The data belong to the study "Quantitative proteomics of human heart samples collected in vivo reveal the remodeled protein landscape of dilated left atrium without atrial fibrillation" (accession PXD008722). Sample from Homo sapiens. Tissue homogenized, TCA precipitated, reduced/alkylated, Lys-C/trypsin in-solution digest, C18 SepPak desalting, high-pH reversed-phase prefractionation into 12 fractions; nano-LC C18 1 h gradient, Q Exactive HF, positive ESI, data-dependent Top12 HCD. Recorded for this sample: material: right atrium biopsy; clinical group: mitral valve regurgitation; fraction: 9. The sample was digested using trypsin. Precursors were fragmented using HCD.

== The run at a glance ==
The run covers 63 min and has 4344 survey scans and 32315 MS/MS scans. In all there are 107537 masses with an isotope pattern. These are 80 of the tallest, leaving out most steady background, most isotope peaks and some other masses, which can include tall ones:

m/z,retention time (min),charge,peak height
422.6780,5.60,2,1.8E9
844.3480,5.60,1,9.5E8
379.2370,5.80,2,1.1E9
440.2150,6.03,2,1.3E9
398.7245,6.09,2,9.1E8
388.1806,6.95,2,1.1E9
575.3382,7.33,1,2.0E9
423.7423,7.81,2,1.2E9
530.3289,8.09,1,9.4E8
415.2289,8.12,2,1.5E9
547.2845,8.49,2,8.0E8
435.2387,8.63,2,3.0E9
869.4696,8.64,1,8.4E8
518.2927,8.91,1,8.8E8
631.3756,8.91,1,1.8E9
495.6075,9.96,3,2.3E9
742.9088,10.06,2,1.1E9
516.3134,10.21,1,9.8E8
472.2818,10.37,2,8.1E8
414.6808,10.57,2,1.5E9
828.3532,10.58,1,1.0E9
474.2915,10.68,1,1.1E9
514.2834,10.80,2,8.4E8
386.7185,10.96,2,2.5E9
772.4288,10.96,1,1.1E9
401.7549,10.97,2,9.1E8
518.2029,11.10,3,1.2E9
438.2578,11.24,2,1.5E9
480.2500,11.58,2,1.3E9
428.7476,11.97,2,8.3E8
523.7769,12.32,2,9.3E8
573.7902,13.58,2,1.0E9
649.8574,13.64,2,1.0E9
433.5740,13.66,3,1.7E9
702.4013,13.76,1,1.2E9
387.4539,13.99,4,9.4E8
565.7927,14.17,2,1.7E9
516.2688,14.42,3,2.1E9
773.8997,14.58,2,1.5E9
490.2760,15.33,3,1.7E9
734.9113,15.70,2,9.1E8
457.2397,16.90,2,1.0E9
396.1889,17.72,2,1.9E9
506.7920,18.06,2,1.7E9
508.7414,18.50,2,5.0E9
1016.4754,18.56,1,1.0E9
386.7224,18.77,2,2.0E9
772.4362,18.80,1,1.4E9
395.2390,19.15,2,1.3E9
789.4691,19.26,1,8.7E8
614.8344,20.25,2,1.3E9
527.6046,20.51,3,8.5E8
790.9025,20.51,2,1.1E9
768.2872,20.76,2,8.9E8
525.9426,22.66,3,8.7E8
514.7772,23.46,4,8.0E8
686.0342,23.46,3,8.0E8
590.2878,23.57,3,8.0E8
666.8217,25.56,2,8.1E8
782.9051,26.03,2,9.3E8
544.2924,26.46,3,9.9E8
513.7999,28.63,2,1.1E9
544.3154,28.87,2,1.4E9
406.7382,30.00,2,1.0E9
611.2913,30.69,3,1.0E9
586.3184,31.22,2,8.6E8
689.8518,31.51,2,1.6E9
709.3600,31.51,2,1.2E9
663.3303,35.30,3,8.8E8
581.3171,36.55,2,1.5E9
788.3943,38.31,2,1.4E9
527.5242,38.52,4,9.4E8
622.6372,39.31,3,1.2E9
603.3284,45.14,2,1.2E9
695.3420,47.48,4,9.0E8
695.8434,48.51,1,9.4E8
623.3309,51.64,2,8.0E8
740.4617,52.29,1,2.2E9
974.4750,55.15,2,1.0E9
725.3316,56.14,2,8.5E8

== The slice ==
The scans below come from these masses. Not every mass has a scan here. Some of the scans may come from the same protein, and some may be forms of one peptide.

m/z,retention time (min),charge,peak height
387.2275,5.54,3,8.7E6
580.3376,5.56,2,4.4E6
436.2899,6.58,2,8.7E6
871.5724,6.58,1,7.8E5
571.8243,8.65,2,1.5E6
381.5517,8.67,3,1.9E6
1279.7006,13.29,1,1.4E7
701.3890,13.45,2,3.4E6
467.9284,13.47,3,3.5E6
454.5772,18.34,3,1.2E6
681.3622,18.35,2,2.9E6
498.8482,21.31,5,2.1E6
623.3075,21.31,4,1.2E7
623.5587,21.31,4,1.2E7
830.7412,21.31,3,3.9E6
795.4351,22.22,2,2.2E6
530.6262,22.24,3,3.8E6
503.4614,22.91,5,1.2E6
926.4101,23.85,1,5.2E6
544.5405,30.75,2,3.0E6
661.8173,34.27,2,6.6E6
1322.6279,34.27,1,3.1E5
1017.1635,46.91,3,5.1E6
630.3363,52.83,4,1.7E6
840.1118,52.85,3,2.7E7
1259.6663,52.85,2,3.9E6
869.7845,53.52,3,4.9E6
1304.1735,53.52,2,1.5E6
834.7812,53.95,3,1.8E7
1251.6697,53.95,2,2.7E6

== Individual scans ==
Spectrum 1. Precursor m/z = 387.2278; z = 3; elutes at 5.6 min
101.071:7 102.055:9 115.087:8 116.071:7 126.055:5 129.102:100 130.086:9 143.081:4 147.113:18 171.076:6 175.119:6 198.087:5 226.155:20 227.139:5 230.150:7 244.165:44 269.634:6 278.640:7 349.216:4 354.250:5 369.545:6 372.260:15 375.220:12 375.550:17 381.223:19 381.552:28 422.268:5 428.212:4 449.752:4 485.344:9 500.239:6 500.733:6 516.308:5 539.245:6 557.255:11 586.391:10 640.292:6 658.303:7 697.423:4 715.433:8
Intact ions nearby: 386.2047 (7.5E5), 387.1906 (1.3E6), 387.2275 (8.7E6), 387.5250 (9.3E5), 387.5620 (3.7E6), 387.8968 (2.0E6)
Fragment matches:
147.113 y1 +K
244.165 y2 +P
372.260 y3 +K
485.344 y4 +L
586.391 y5 +T
715.433 y6 +E
422.268 y7²⁺ +K
516.308 y9²⁺ +ST
129.102 y1-H2O
130.086 y1-NH3
226.155 y2-H2O
227.139 y2-NH3
354.250 y3-H2O
697.423 y6-H2O
349.216 y6-H2O²⁺
198.087 b2-H2O
428.212 b4-NH3
557.255 b5-NH3
278.640 b5-H2O²⁺
658.303 b6-NH3
449.752 b8-H2O²⁺
101.071 a1
381.223 precursor-H2O³⁺
381.552 precursor-NH3³⁺
230.150 int. TK
102.055 imm E
Proposed sequence: QSTKETLKPK
Estimated probability: 99%
Also possible: none in contention
Source protein: Ankyrin-3 (ANK3, Q12955)

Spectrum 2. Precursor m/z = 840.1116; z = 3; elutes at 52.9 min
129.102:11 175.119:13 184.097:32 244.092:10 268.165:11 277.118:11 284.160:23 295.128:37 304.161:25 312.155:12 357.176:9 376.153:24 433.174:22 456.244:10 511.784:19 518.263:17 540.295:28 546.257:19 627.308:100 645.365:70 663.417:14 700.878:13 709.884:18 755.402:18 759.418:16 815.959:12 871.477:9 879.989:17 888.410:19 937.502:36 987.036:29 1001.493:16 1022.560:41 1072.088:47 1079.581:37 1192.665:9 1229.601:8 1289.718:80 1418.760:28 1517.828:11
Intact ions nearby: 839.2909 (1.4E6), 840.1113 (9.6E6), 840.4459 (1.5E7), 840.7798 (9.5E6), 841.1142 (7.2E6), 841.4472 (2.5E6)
Fragment matches:
175.119 y1 +R
304.161 y2 +E
627.308 y5 +PPE
755.402 y6 +K
1022.560 y9 +PGL
511.784 y9²⁺
1079.581 y10 +G
540.295 y10²⁺
1192.665 y11 +L
1289.718 y12 +P
645.365 y12²⁺
1418.760 y13 +E
709.884 y13²⁺
1517.828 y14 +V
759.418 y14²⁺
815.959 y15²⁺ +L
879.989 y16²⁺ +Q
937.502 y17²⁺ +D
987.036 y18²⁺ +V
1072.088 y20²⁺ +GL
376.153 b2 +K[Succinyl]M[Oxidation]
433.174 b3 +G
546.257 b4 +L
888.410 b7 +VDQ
1001.493 b8 +L
1229.601 b10 +VE
700.878 y13-H2O²⁺
871.477 y16-NH3²⁺
312.155 b2-CH4SO
518.263 a4
244.092 int. DQ
268.165 int. PLG
357.176 int. DQL
456.244 int. LVDQ
Proposed sequence: K[Succinyl]M[Oxidation]GLVDQLVEPLGPGLKPPEER
Estimated probability: 90%
Also possible: none in contention
Source protein: Trifunctional enzyme subunit alpha, mitochondrial (HADHA, P40939)

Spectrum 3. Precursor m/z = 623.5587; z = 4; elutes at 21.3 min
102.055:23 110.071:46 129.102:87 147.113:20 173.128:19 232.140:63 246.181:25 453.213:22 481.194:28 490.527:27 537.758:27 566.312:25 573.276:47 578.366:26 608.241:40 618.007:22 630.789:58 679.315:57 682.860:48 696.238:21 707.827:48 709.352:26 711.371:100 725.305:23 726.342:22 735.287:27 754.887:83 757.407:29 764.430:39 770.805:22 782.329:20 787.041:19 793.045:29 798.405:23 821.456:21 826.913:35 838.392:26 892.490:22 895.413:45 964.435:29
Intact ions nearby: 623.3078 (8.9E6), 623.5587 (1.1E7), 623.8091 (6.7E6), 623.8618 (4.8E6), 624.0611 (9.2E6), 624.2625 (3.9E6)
Fragment matches:
147.113 y1 +K
246.181 y2 +V
578.366 y5 +GFK
764.430 y7 +GE
892.490 y8 +Q
682.860 y12²⁺
711.371 y13²⁺ +G
754.887 y14²⁺ +S
798.405 y15²⁺ +S
826.913 y16²⁺ +G
726.342 y20³⁺
573.276 y21⁴⁺ +L
793.045 y22³⁺ +S
709.352 b6
838.392 b7 +E
895.413 b8 +G
129.102 y1-H2O
566.312 y10-NH3²⁺
964.435 b9-H2O
173.128 a2
102.055 imm E
110.071 imm H
Proposed sequence: LSLHEEEGSSGSEQKQGEGFKVK selected as M+1
Estimated probability: 99%
Also possible: none in contention
Source protein: Ankyrin-3 (ANK3, Q12955)

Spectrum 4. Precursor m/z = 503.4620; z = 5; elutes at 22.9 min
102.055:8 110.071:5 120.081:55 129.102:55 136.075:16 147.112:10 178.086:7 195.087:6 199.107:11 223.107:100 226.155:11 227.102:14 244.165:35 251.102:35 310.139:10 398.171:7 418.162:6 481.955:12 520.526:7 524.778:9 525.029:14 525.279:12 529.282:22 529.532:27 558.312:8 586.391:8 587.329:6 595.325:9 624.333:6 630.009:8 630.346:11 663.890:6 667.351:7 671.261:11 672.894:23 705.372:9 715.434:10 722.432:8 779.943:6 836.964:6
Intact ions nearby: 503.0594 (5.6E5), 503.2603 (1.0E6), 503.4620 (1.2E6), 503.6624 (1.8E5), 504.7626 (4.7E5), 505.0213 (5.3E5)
Fragment matches:
147.112 y1 +K
244.165 y2 +P
586.391 y5 +TLK
715.434 y6 +E
672.894 y12²⁺
722.432 y13²⁺ +V
481.955 y13³⁺
779.943 y14²⁺ +D
836.964 y15²⁺ +N
558.312 y15³⁺
630.009 y17³⁺ +SQ
705.372 y19³⁺ +PE
251.102 b2 +SY
398.171 b3 +F
129.102 y1-H2O
226.155 y2-H2O
663.890 y12-H2O²⁺
223.107 a2
199.107 int. PE-CO
227.102 int. PE
671.261 int. PESQND
102.055 imm E
120.081 imm F
136.075 imm Y
630.346 y17³⁺ M+1
Proposed sequence: SYFPESQNDVGKQSTKETLKPK selected as M+2
Estimated probability: 99%
Also possible: none in contention
Source protein: Ankyrin-3 (ANK3, Q12955)

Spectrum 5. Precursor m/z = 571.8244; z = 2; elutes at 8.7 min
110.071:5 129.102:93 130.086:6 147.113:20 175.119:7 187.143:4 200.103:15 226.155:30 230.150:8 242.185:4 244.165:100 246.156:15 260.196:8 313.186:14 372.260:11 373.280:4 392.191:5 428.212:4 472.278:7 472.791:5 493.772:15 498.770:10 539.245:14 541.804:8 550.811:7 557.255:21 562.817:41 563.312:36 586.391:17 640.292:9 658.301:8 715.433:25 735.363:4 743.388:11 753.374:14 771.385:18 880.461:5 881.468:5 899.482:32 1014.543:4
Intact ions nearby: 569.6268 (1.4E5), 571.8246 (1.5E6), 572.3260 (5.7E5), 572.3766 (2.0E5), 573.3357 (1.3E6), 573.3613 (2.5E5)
Against scan 1, this peptide measures about 17.03 Da lighter. The peaks in common include scan 1's y1, y2, y3, y5 and y6.
Fragment matches:
147.113 y1 +K
244.165 y2 +P
372.260 y3 +K
586.391 y5 +TL
715.433 y6 +E
472.791 y8²⁺ +TK
428.212 b4
557.255 b5 +E
658.301 b6 +T
771.385 b7 +L
899.482 b8 +K
498.770 b9²⁺ +P
129.102 y1-H2O
130.086 y1-NH3
226.155 y2-H2O
539.245 b5-H2O
640.292 b6-H2O
753.374 b7-H2O
881.468 b8-H2O
743.388 a7
562.817 precursor-H2O²⁺
563.312 precursor-NH3²⁺
230.150 int. TK
242.185 int. LK
472.278 int. KETL
Proposed sequence: [Gln->pyro-Glu]-QSTKETLKPK
Estimated probability: 99%
Also possible: none in contention
Source protein: Ankyrin-3 (ANK3, Q12955)

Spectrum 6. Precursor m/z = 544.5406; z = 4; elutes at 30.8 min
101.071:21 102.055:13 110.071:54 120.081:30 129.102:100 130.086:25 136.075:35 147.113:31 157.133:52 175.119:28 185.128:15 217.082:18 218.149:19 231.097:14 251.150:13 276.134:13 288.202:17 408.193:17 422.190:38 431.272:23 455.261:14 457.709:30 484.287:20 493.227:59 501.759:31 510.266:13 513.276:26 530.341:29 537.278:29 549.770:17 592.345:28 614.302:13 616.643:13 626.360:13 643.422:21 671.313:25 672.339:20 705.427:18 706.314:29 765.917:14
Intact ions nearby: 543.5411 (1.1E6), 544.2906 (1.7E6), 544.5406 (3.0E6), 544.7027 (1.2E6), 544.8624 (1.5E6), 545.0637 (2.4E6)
Fragment matches:
147.113 y1 +K
218.149 y2 +A
592.345 y5 +FQV
705.427 y6 +L
706.314 b5
422.190 b6²⁺ +H
457.709 b7²⁺ +A
493.227 b8²⁺ +A
549.770 b9²⁺ +I
671.313 b11²⁺ +QD
129.102 y1-H2O
130.086 y1-NH3
157.133 int. AI-CO
185.128 int. AI
276.134 int. FQ
101.071 imm Q
102.055 imm E
110.071 imm H
120.081 imm F
136.075 imm Y
Proposed sequence: RYEQEHAAIQDKLFQVAK selected as M+1
Estimated probability: 99%
Also possible: none in contention
Source protein: MICOS complex subunit MIC25 (CHCHD6, Q9BRQ6)

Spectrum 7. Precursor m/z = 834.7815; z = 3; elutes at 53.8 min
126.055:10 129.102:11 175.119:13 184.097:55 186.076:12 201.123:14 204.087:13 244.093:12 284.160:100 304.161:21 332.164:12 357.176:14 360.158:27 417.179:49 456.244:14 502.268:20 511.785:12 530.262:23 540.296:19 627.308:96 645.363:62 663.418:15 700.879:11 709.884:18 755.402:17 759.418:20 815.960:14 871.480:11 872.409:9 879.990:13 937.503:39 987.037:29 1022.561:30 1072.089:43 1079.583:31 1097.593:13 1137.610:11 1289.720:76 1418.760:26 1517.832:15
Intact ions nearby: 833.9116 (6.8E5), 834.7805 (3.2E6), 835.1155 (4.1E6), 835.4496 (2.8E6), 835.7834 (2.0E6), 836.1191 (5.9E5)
Against scan 2, the neutral mass is about 15.99 Da lighter. Shared peaks include scan 2's y13, y13²⁺, y14, y14²⁺, y15²⁺, y16²⁺, y17²⁺ and y20²⁺. Moved by the same mass: scan 2's b2 to 360.158, b3 to 417.179, b4 to 530.262, b7 to 872.409.
Fragment matches:
175.119 y1 +R
304.161 y2 +E
627.308 y5 +PPE
755.402 y6 +K
1022.561 y9 +PGL
511.785 y9²⁺
1079.583 y10 +G
540.296 y10²⁺
1289.720 y12 +PL
645.363 y12²⁺
1418.760 y13 +E
709.884 y13²⁺
1517.832 y14 +V
759.418 y14²⁺
815.960 y15²⁺ +L
879.990 y16²⁺ +Q
937.503 y17²⁺ +D
1072.089 y20²⁺ +GLV
1137.610 y21²⁺ +M
360.158 b2 +K[Succinyl]M
417.179 b3 +G
530.262 b4 +L
872.409 b7 +VDQ
987.037 b18²⁺
700.879 y13-H2O²⁺
871.480 y16-NH3²⁺
201.123 a1
332.164 a2
502.268 a4
244.093 int. DQ
357.176 int. DQL
456.244 int. LVDQ
Proposed sequence: K[Succinyl]MGLVDQLVEPLGPGLKPPEER
Estimated probability: 90%
Also possible: none in contention
Source protein: Trifunctional enzyme subunit alpha, mitochondrial (HADHA, P40939)

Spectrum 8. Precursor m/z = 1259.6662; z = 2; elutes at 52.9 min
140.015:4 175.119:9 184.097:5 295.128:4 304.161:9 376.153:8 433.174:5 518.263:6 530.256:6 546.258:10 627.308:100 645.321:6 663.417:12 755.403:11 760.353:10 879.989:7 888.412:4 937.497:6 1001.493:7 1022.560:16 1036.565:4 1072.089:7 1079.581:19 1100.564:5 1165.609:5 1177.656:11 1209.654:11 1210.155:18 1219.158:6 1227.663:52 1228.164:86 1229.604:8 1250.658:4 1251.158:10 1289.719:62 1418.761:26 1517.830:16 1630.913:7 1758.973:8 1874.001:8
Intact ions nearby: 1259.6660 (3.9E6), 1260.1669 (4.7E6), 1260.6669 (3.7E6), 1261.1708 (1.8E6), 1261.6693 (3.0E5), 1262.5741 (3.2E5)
The same neutral mass as scan 2, at another charge and at about the same time. Recurring here: scan 2's y9, y10, y12, y13, y14, y16²⁺, y17²⁺ and y20²⁺.
Fragment matches:
175.119 y1 +R
304.161 y2 +E
530.256 y4 +PE
627.308 y5 +P
755.403 y6 +K
1022.560 y9 +PGL
1079.581 y10 +G
1289.719 y12 +PL
1418.761 y13 +E
1517.830 y14 +V
1630.913 y15 +L
1758.973 y16 +Q
879.989 y16²⁺
1874.001 y17 +D
937.497 y17²⁺
1072.089 y20²⁺ +GLV
376.153 b2 +K[Succinyl]M[Oxidation]
433.174 b3 +G
546.258 b4 +L
645.321 b5 +V
760.353 b6 +D
888.412 b7 +Q
1001.493 b8 +L
1100.564 b9 +V
1229.604 b10 +E
1036.565 b9-CH4SO
1165.609 b10-CH4SO
518.263 a4
1227.663 precursor-CH4SO²⁺
1250.658 precursor-H2O²⁺
1251.158 precursor-NH3²⁺
1228.164 precursor-CH4SO²⁺ M+1
Proposed sequence: K[Succinyl]M[Oxidation]GLVDQLVEPLGPGLKPPEER
Estimated probability: 90%
Also possible: none in contention
Source protein: Trifunctional enzyme subunit alpha, mitochondrial (HADHA, P40939)

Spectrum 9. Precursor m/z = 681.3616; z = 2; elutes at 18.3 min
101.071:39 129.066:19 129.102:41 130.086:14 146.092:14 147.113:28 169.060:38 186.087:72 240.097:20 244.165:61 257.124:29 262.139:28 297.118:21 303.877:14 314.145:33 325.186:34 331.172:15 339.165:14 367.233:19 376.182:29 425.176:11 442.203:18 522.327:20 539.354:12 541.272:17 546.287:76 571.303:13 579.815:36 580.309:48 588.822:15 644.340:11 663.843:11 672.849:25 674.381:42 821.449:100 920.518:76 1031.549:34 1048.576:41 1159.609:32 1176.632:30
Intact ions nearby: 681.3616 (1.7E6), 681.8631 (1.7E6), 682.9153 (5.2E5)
Fragment matches:
147.113 y1 +K
262.139 y2 +D
376.182 y3 +N
546.287 y5 +GL
674.381 y6 +K
821.449 y7 +F
920.518 y8 +V
1048.576 y9 +Q
1176.632 y10 +Q
588.822 y10²⁺
186.087 b2 +GQ
314.145 b3 +Q
442.203 b4 +Q
541.272 b5 +V
129.102 y1-H2O
130.086 y1-NH3
1031.549 y9-NH3
1159.609 y10-NH3
579.815 y10-H2O²⁺
580.309 y10-NH3²⁺
644.340 y11-NH3²⁺
169.060 b2-NH3
297.118 b3-NH3
425.176 b4-NH3
672.849 precursor-NH3²⁺
257.124 int. QQ
101.071 imm Q
Proposed sequence: GQQQVFKGLNDK
Estimated probability: 99%
Also possible: none in contention
Source protein: Trifunctional enzyme subunit alpha, mitochondrial (HADHA, P40939)

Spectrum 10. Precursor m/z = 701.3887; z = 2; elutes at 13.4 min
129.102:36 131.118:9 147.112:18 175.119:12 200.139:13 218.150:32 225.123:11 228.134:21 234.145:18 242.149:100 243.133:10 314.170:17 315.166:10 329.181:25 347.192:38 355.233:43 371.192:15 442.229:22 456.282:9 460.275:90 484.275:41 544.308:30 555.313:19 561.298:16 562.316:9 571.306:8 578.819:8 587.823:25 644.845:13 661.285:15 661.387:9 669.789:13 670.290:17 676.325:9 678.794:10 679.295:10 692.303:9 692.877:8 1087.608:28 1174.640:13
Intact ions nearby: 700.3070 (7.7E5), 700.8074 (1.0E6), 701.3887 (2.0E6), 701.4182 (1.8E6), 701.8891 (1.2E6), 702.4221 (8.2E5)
Fragment matches:
147.112 y1 +K
234.145 y2 +S
562.316 y5 +NTL
661.387 y6 +V
1087.608 y10
544.308 y10²⁺
1174.640 y11 +S
587.823 y11²⁺
644.845 y12²⁺ +N
228.134 b2 +IN
315.166 b3 +S
129.102 y1-H2O
578.819 y11-H2O²⁺
200.139 a2
692.877 precursor-NH3²⁺
329.181 int. NTL
Proposed sequence: INSPNSKVNTLSK
Estimated probability: 99%
Also possible: none in contention
Source protein: Trifunctional enzyme subunit alpha, mitochondrial (HADHA, P40939)

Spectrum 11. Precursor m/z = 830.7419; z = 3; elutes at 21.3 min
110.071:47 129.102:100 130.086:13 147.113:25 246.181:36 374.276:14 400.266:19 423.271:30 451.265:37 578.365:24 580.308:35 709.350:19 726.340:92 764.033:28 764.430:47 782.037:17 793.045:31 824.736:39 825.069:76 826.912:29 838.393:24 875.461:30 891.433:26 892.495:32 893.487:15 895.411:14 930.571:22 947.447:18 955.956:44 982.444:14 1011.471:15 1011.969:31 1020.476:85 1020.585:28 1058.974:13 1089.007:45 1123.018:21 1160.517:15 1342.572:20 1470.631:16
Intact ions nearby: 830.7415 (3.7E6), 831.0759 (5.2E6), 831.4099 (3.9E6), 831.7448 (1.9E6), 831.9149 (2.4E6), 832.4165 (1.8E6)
Fragment matches:
147.113 y1 +K
246.181 y2 +V
374.276 y3 +K
578.365 y5 +GF
764.430 y7 +GE
892.495 y8 +Q
1020.585 y9 +K
826.912 y16²⁺
891.433 y17²⁺ +E
955.956 y18²⁺ +E
1020.476 y19²⁺ +E
1089.007 y20²⁺ +H
726.340 y20³⁺
764.033 y21³⁺ +L
793.045 y22³⁺ +S
451.265 b4
580.308 b5 +E
709.350 b6 +E
838.393 b7 +E
895.411 b8 +G
982.444 b9 +S
1342.572 b13
1470.631 b14 +Q
1058.974 b20²⁺
1123.018 b21²⁺ +K
129.102 y1-H2O
130.086 y1-NH3
875.461 y8-NH3
947.447 y18-NH3²⁺
1011.471 y19-H2O²⁺
1011.969 y19-NH3²⁺
423.271 a4
824.736 precursor-H2O³⁺
825.069 precursor-NH3³⁺
110.071 imm H
Proposed sequence: LSLHEEEGSSGSEQKQGEGFKVK
Estimated probability: 99%
Also possible: none in contention
Source protein: Ankyrin-3 (ANK3, Q12955)

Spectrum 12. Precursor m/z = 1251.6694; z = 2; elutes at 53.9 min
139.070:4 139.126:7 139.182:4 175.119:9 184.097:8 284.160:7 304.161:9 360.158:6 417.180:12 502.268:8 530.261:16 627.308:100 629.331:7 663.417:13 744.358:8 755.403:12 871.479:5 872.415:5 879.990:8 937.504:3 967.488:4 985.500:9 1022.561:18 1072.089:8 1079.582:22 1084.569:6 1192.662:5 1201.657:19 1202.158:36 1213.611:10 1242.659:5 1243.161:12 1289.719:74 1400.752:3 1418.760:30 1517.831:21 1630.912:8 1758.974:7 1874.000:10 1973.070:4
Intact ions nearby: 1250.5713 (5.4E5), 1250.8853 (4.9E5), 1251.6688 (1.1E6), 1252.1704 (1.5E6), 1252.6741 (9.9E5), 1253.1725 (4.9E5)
Same neutral mass as scan 7, in a different charge state and at about the same time. Recurring here: that scan's y9, y10, y12, y13, y14, y16²⁺, y17²⁺ and y20²⁺.
Fragment matches:
175.119 y1 +R
304.161 y2 +E
627.308 y5 +PPE
755.403 y6 +K
1022.561 y9 +PGL
1079.582 y10 +G
1192.662 y11 +L
1289.719 y12 +P
1418.760 y13 +E
1517.831 y14 +V
1630.912 y15 +L
1758.974 y16 +Q
879.990 y16²⁺
1874.000 y17 +D
937.504 y17²⁺
1072.089 y20²⁺ +GLV
360.158 b2 +K[Succinyl]M
417.180 b3 +G
530.261 b4 +L
629.331 b5 +V
744.358 b6 +D
872.415 b7 +Q
985.500 b8 +L
1084.569 b9 +V
1213.611 b10 +E
1973.070 b18
1400.752 y13-H2O
871.479 y16-NH3²⁺
967.488 b8-H2O
502.268 a4
1242.659 precursor-H2O²⁺
1243.161 precursor-NH3²⁺
Proposed sequence: K[Succinyl]MGLVDQLVEPLGPGLKPPEER
Estimated probability: 90%
Also possible: none in contention
Source protein: Trifunctional enzyme subunit alpha, mitochondrial (HADHA, P40939)

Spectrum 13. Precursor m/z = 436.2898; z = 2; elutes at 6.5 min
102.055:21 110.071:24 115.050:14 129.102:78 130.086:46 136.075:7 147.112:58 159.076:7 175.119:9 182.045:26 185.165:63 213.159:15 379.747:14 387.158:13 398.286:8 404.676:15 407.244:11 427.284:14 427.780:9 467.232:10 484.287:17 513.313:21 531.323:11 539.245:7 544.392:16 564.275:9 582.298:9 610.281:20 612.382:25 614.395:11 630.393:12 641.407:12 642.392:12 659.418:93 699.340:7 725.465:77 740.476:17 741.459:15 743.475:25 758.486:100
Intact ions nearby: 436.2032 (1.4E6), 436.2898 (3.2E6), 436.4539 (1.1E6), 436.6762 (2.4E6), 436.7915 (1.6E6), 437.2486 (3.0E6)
Fragment matches:
147.112 y1 +K
544.392 y4 +RLK
659.418 y5 +D
758.486 y6 +V
379.747 y6²⁺
213.159 b2 +IV
484.287 b4 +DR
725.465 b6 +LK
129.102 y1-H2O
130.086 y1-NH3
641.407 y5-H2O
642.392 y5-NH3
740.476 y6-H2O
741.459 y6-NH3
185.165 a2
427.284 precursor-H2O²⁺
427.780 precursor-NH3²⁺
398.286 int. RLK
513.313 int. DRLK
Proposed sequence: IVDRLKK
Estimated probability: 98%
Also possible: none in contention
Source protein: Trifunctional enzyme subunit alpha, mitochondrial (HADHA, P40939)

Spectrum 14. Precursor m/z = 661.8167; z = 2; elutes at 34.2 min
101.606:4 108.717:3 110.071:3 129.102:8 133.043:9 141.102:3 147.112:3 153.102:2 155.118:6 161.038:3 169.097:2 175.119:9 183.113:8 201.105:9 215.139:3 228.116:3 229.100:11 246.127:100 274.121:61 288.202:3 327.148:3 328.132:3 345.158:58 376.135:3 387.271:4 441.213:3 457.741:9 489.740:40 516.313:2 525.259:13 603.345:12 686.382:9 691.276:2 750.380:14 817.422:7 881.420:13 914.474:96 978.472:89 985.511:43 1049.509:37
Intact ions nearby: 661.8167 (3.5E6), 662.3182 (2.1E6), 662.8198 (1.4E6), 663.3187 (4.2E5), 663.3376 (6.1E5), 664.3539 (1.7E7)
Fragment matches:
175.119 y1 +R
288.202 y2 +I
387.271 y3 +V
516.313 y4 +E
603.345 y5 +S
750.380 y6 +M[Oxidation]
881.420 y7 +M
441.213 y7²⁺
978.472 y8 +P
489.740 y8²⁺
1049.509 y9 +A
525.259 y9²⁺
274.121 b2 +C[Carbamidomethyl]L
345.158 b3 +A
686.382 y6-CH4SO
817.422 y7-CH4SO
914.474 y8-CH4SO
457.741 y8-CH4SO²⁺
985.511 y9-CH4SO
327.148 b3-H2O
133.043 a1
246.127 a2
141.102 int. AP-CO
169.097 int. AP
201.105 int. PM-CO
229.100 int. PM
376.135 int. PMM[Oxidation]
691.276 int. PMM[Oxidation]SEV
Proposed sequence: C[Carbamidomethyl]LAPMM[Oxidation]SEVIR
Estimated probability: 99%
Also possible: none in contention
Source protein: Trifunctional enzyme subunit alpha, mitochondrial (HADHA, P40939)

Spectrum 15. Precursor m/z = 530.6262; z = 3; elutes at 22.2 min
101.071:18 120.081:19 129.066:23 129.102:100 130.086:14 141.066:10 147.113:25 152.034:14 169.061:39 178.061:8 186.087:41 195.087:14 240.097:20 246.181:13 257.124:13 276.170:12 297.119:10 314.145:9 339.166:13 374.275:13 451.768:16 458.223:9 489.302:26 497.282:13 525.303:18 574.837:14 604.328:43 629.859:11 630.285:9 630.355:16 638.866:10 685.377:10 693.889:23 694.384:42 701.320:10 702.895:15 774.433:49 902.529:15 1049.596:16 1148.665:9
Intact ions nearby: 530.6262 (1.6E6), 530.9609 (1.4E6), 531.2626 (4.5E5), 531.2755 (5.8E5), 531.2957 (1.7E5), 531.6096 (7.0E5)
Against scan 9, the neutral mass is about 228.15 Da heavier. The peaks in common include that scan's b2, b3 and y1. Moved by the same mass: that scan's y3 to 604.328 (y5 here), y5 to 774.433 (y7 here), y6 to 902.529 (y8 here), y7 to 1049.596 (y9 here), y8 to 1148.665 (y10 here).
Fragment matches:
147.113 y1 +K
246.181 y2 +V
374.275 y3 +K
489.302 y4 +D
604.328 y5 +N[Deamidated]
774.433 y7 +GL
902.529 y8 +K
451.768 y8²⁺
1049.596 y9 +F
525.303 y9²⁺
1148.665 y10 +V
574.837 y10²⁺
638.866 y11²⁺ +Q
702.895 y12²⁺ +Q
186.087 b2 +GQ
314.145 b3 +Q
129.102 y1-H2O
130.086 y1-NH3
629.859 y11-H2O²⁺
630.355 y11-NH3²⁺
693.889 y12-H2O²⁺
694.384 y12-NH3²⁺
169.061 b2-NH3
297.119 b3-NH3
257.124 int. QQ
276.170 int. FK
458.223 int. N[Deamidated]DKV
101.071 imm Q
120.081 imm F
Proposed sequence: GQQQVFKGLN[Deamidated]DKVK
Estimated probability: 99%
Also possible: none in contention
Source protein: Trifunctional enzyme subunit alpha, mitochondrial (HADHA, P40939)

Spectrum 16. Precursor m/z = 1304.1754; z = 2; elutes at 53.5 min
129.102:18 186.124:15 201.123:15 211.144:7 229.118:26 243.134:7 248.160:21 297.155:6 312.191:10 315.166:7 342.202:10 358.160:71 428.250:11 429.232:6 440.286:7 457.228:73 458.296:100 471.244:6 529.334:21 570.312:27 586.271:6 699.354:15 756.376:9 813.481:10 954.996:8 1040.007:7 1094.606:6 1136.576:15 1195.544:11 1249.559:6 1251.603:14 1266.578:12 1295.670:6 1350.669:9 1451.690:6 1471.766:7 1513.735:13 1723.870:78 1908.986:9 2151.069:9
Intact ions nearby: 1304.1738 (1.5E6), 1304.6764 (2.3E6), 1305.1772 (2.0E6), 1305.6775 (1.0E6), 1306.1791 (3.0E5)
Fragment matches:
248.160 y2 +TK
458.296 y4 +PL
529.334 y5 +A
813.481 y8 +GNL
1136.576 y10 +C[Carbamidomethyl]Y
1251.603 y11 +D
1350.669 y12 +V
1513.735 y13 +Y
1723.870 y15 +PI
1908.986 y17 +GK
954.996 y17²⁺
229.118 b2 +DI
358.160 b3 +E
457.228 b4 +V
570.312 b5 +L
699.354 b6 +E
756.376 b7 +G
1094.606 b10 +KPI
1471.766 b13 +YVD
1040.007 b18²⁺
129.102 y1-H2O
440.286 y4-H2O
201.123 a2
429.232 a4
186.124 int. GK
211.144 int. PI
243.134 int. IE
297.155 int. EGK-H2O
312.191 int. PLT
315.166 int. EGK
342.202 int. IEV
428.250 int. LEGK
471.244 int. EVLE
Proposed sequence: DIEVLEGKPIYVDC[Carbamidomethyl]YGNLAPLTK
Estimated probability: 99%
Also possible: none in contention
Source protein: Ankyrin-3 (ANK3, Q12955)

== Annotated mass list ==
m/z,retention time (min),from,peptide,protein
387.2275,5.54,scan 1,QSTKETLKPK,ANK3
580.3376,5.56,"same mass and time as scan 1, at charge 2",QSTKETLKPK,ANK3
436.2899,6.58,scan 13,IVDRLKK,HADHA
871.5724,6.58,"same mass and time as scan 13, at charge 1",IVDRLKK,HADHA
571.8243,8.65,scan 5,[Gln->pyro-Glu]-QSTKETLKPK,ANK3
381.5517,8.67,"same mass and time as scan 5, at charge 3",[Gln->pyro-Glu]-QSTKETLKPK,ANK3
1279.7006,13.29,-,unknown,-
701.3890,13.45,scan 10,INSPNSKVNTLSK,HADHA
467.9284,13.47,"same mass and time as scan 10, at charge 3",INSPNSKVNTLSK,HADHA
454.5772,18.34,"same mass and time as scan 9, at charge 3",GQQQVFKGLNDK,HADHA
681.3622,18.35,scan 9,GQQQVFKGLNDK,HADHA
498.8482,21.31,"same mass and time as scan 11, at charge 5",LSLHEEEGSSGSEQKQGEGFKVK,ANK3
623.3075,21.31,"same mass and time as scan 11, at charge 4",LSLHEEEGSSGSEQKQGEGFKVK,ANK3
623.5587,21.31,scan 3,LSLHEEEGSSGSEQKQGEGFKVK selected as M+1,ANK3
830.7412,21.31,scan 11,LSLHEEEGSSGSEQKQGEGFKVK,ANK3
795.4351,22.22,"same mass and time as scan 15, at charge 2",GQQQVFKGLN[Deamidated]DKVK,HADHA
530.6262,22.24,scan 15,GQQQVFKGLN[Deamidated]DKVK,HADHA
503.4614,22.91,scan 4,SYFPESQNDVGKQSTKETLKPK selected as M+2,ANK3
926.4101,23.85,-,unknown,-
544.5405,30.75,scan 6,RYEQEHAAIQDKLFQVAK selected as M+1,CHCHD6
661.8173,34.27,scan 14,C[Carbamidomethyl]LAPMM[Oxidation]SEVIR,HADHA
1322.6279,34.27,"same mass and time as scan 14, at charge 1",C[Carbamidomethyl]LAPMM[Oxidation]SEVIR,HADHA
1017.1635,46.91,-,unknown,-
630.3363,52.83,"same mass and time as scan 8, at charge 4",K[Succinyl]M[Oxidation]GLVDQLVEPLGPGLKPPEER,HADHA
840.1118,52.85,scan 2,K[Succinyl]M[Oxidation]GLVDQLVEPLGPGLKPPEER,HADHA
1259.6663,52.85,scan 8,K[Succinyl]M[Oxidation]GLVDQLVEPLGPGLKPPEER,HADHA
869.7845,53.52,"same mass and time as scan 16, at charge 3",DIEVLEGKPIYVDC[Carbamidomethyl]YGNLAPLTK,ANK3
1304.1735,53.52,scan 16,DIEVLEGKPIYVDC[Carbamidomethyl]YGNLAPLTK,ANK3
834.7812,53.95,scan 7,K[Succinyl]MGLVDQLVEPLGPGLKPPEER,HADHA
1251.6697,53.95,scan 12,K[Succinyl]MGLVDQLVEPLGPGLKPPEER,HADHA

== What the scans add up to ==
- Scans 1, 3, 4, 5, 11 and 16: 4 peptides of Ankyrin-3 (ANK3, Q12955). These scans cover residues 1356-1378, 4265-4286 and 4341-4363 of its 4377 residues.
- Scans 2, 7, 8, 9, 10, 12, 13, 14 and 15: 6 peptides of Trifunctional enzyme subunit alpha, mitochondrial (HADHA, P40939). These scans cover residues 54-66, 214-235, 400-413, 550-560 and 729-735 of its 763 residues.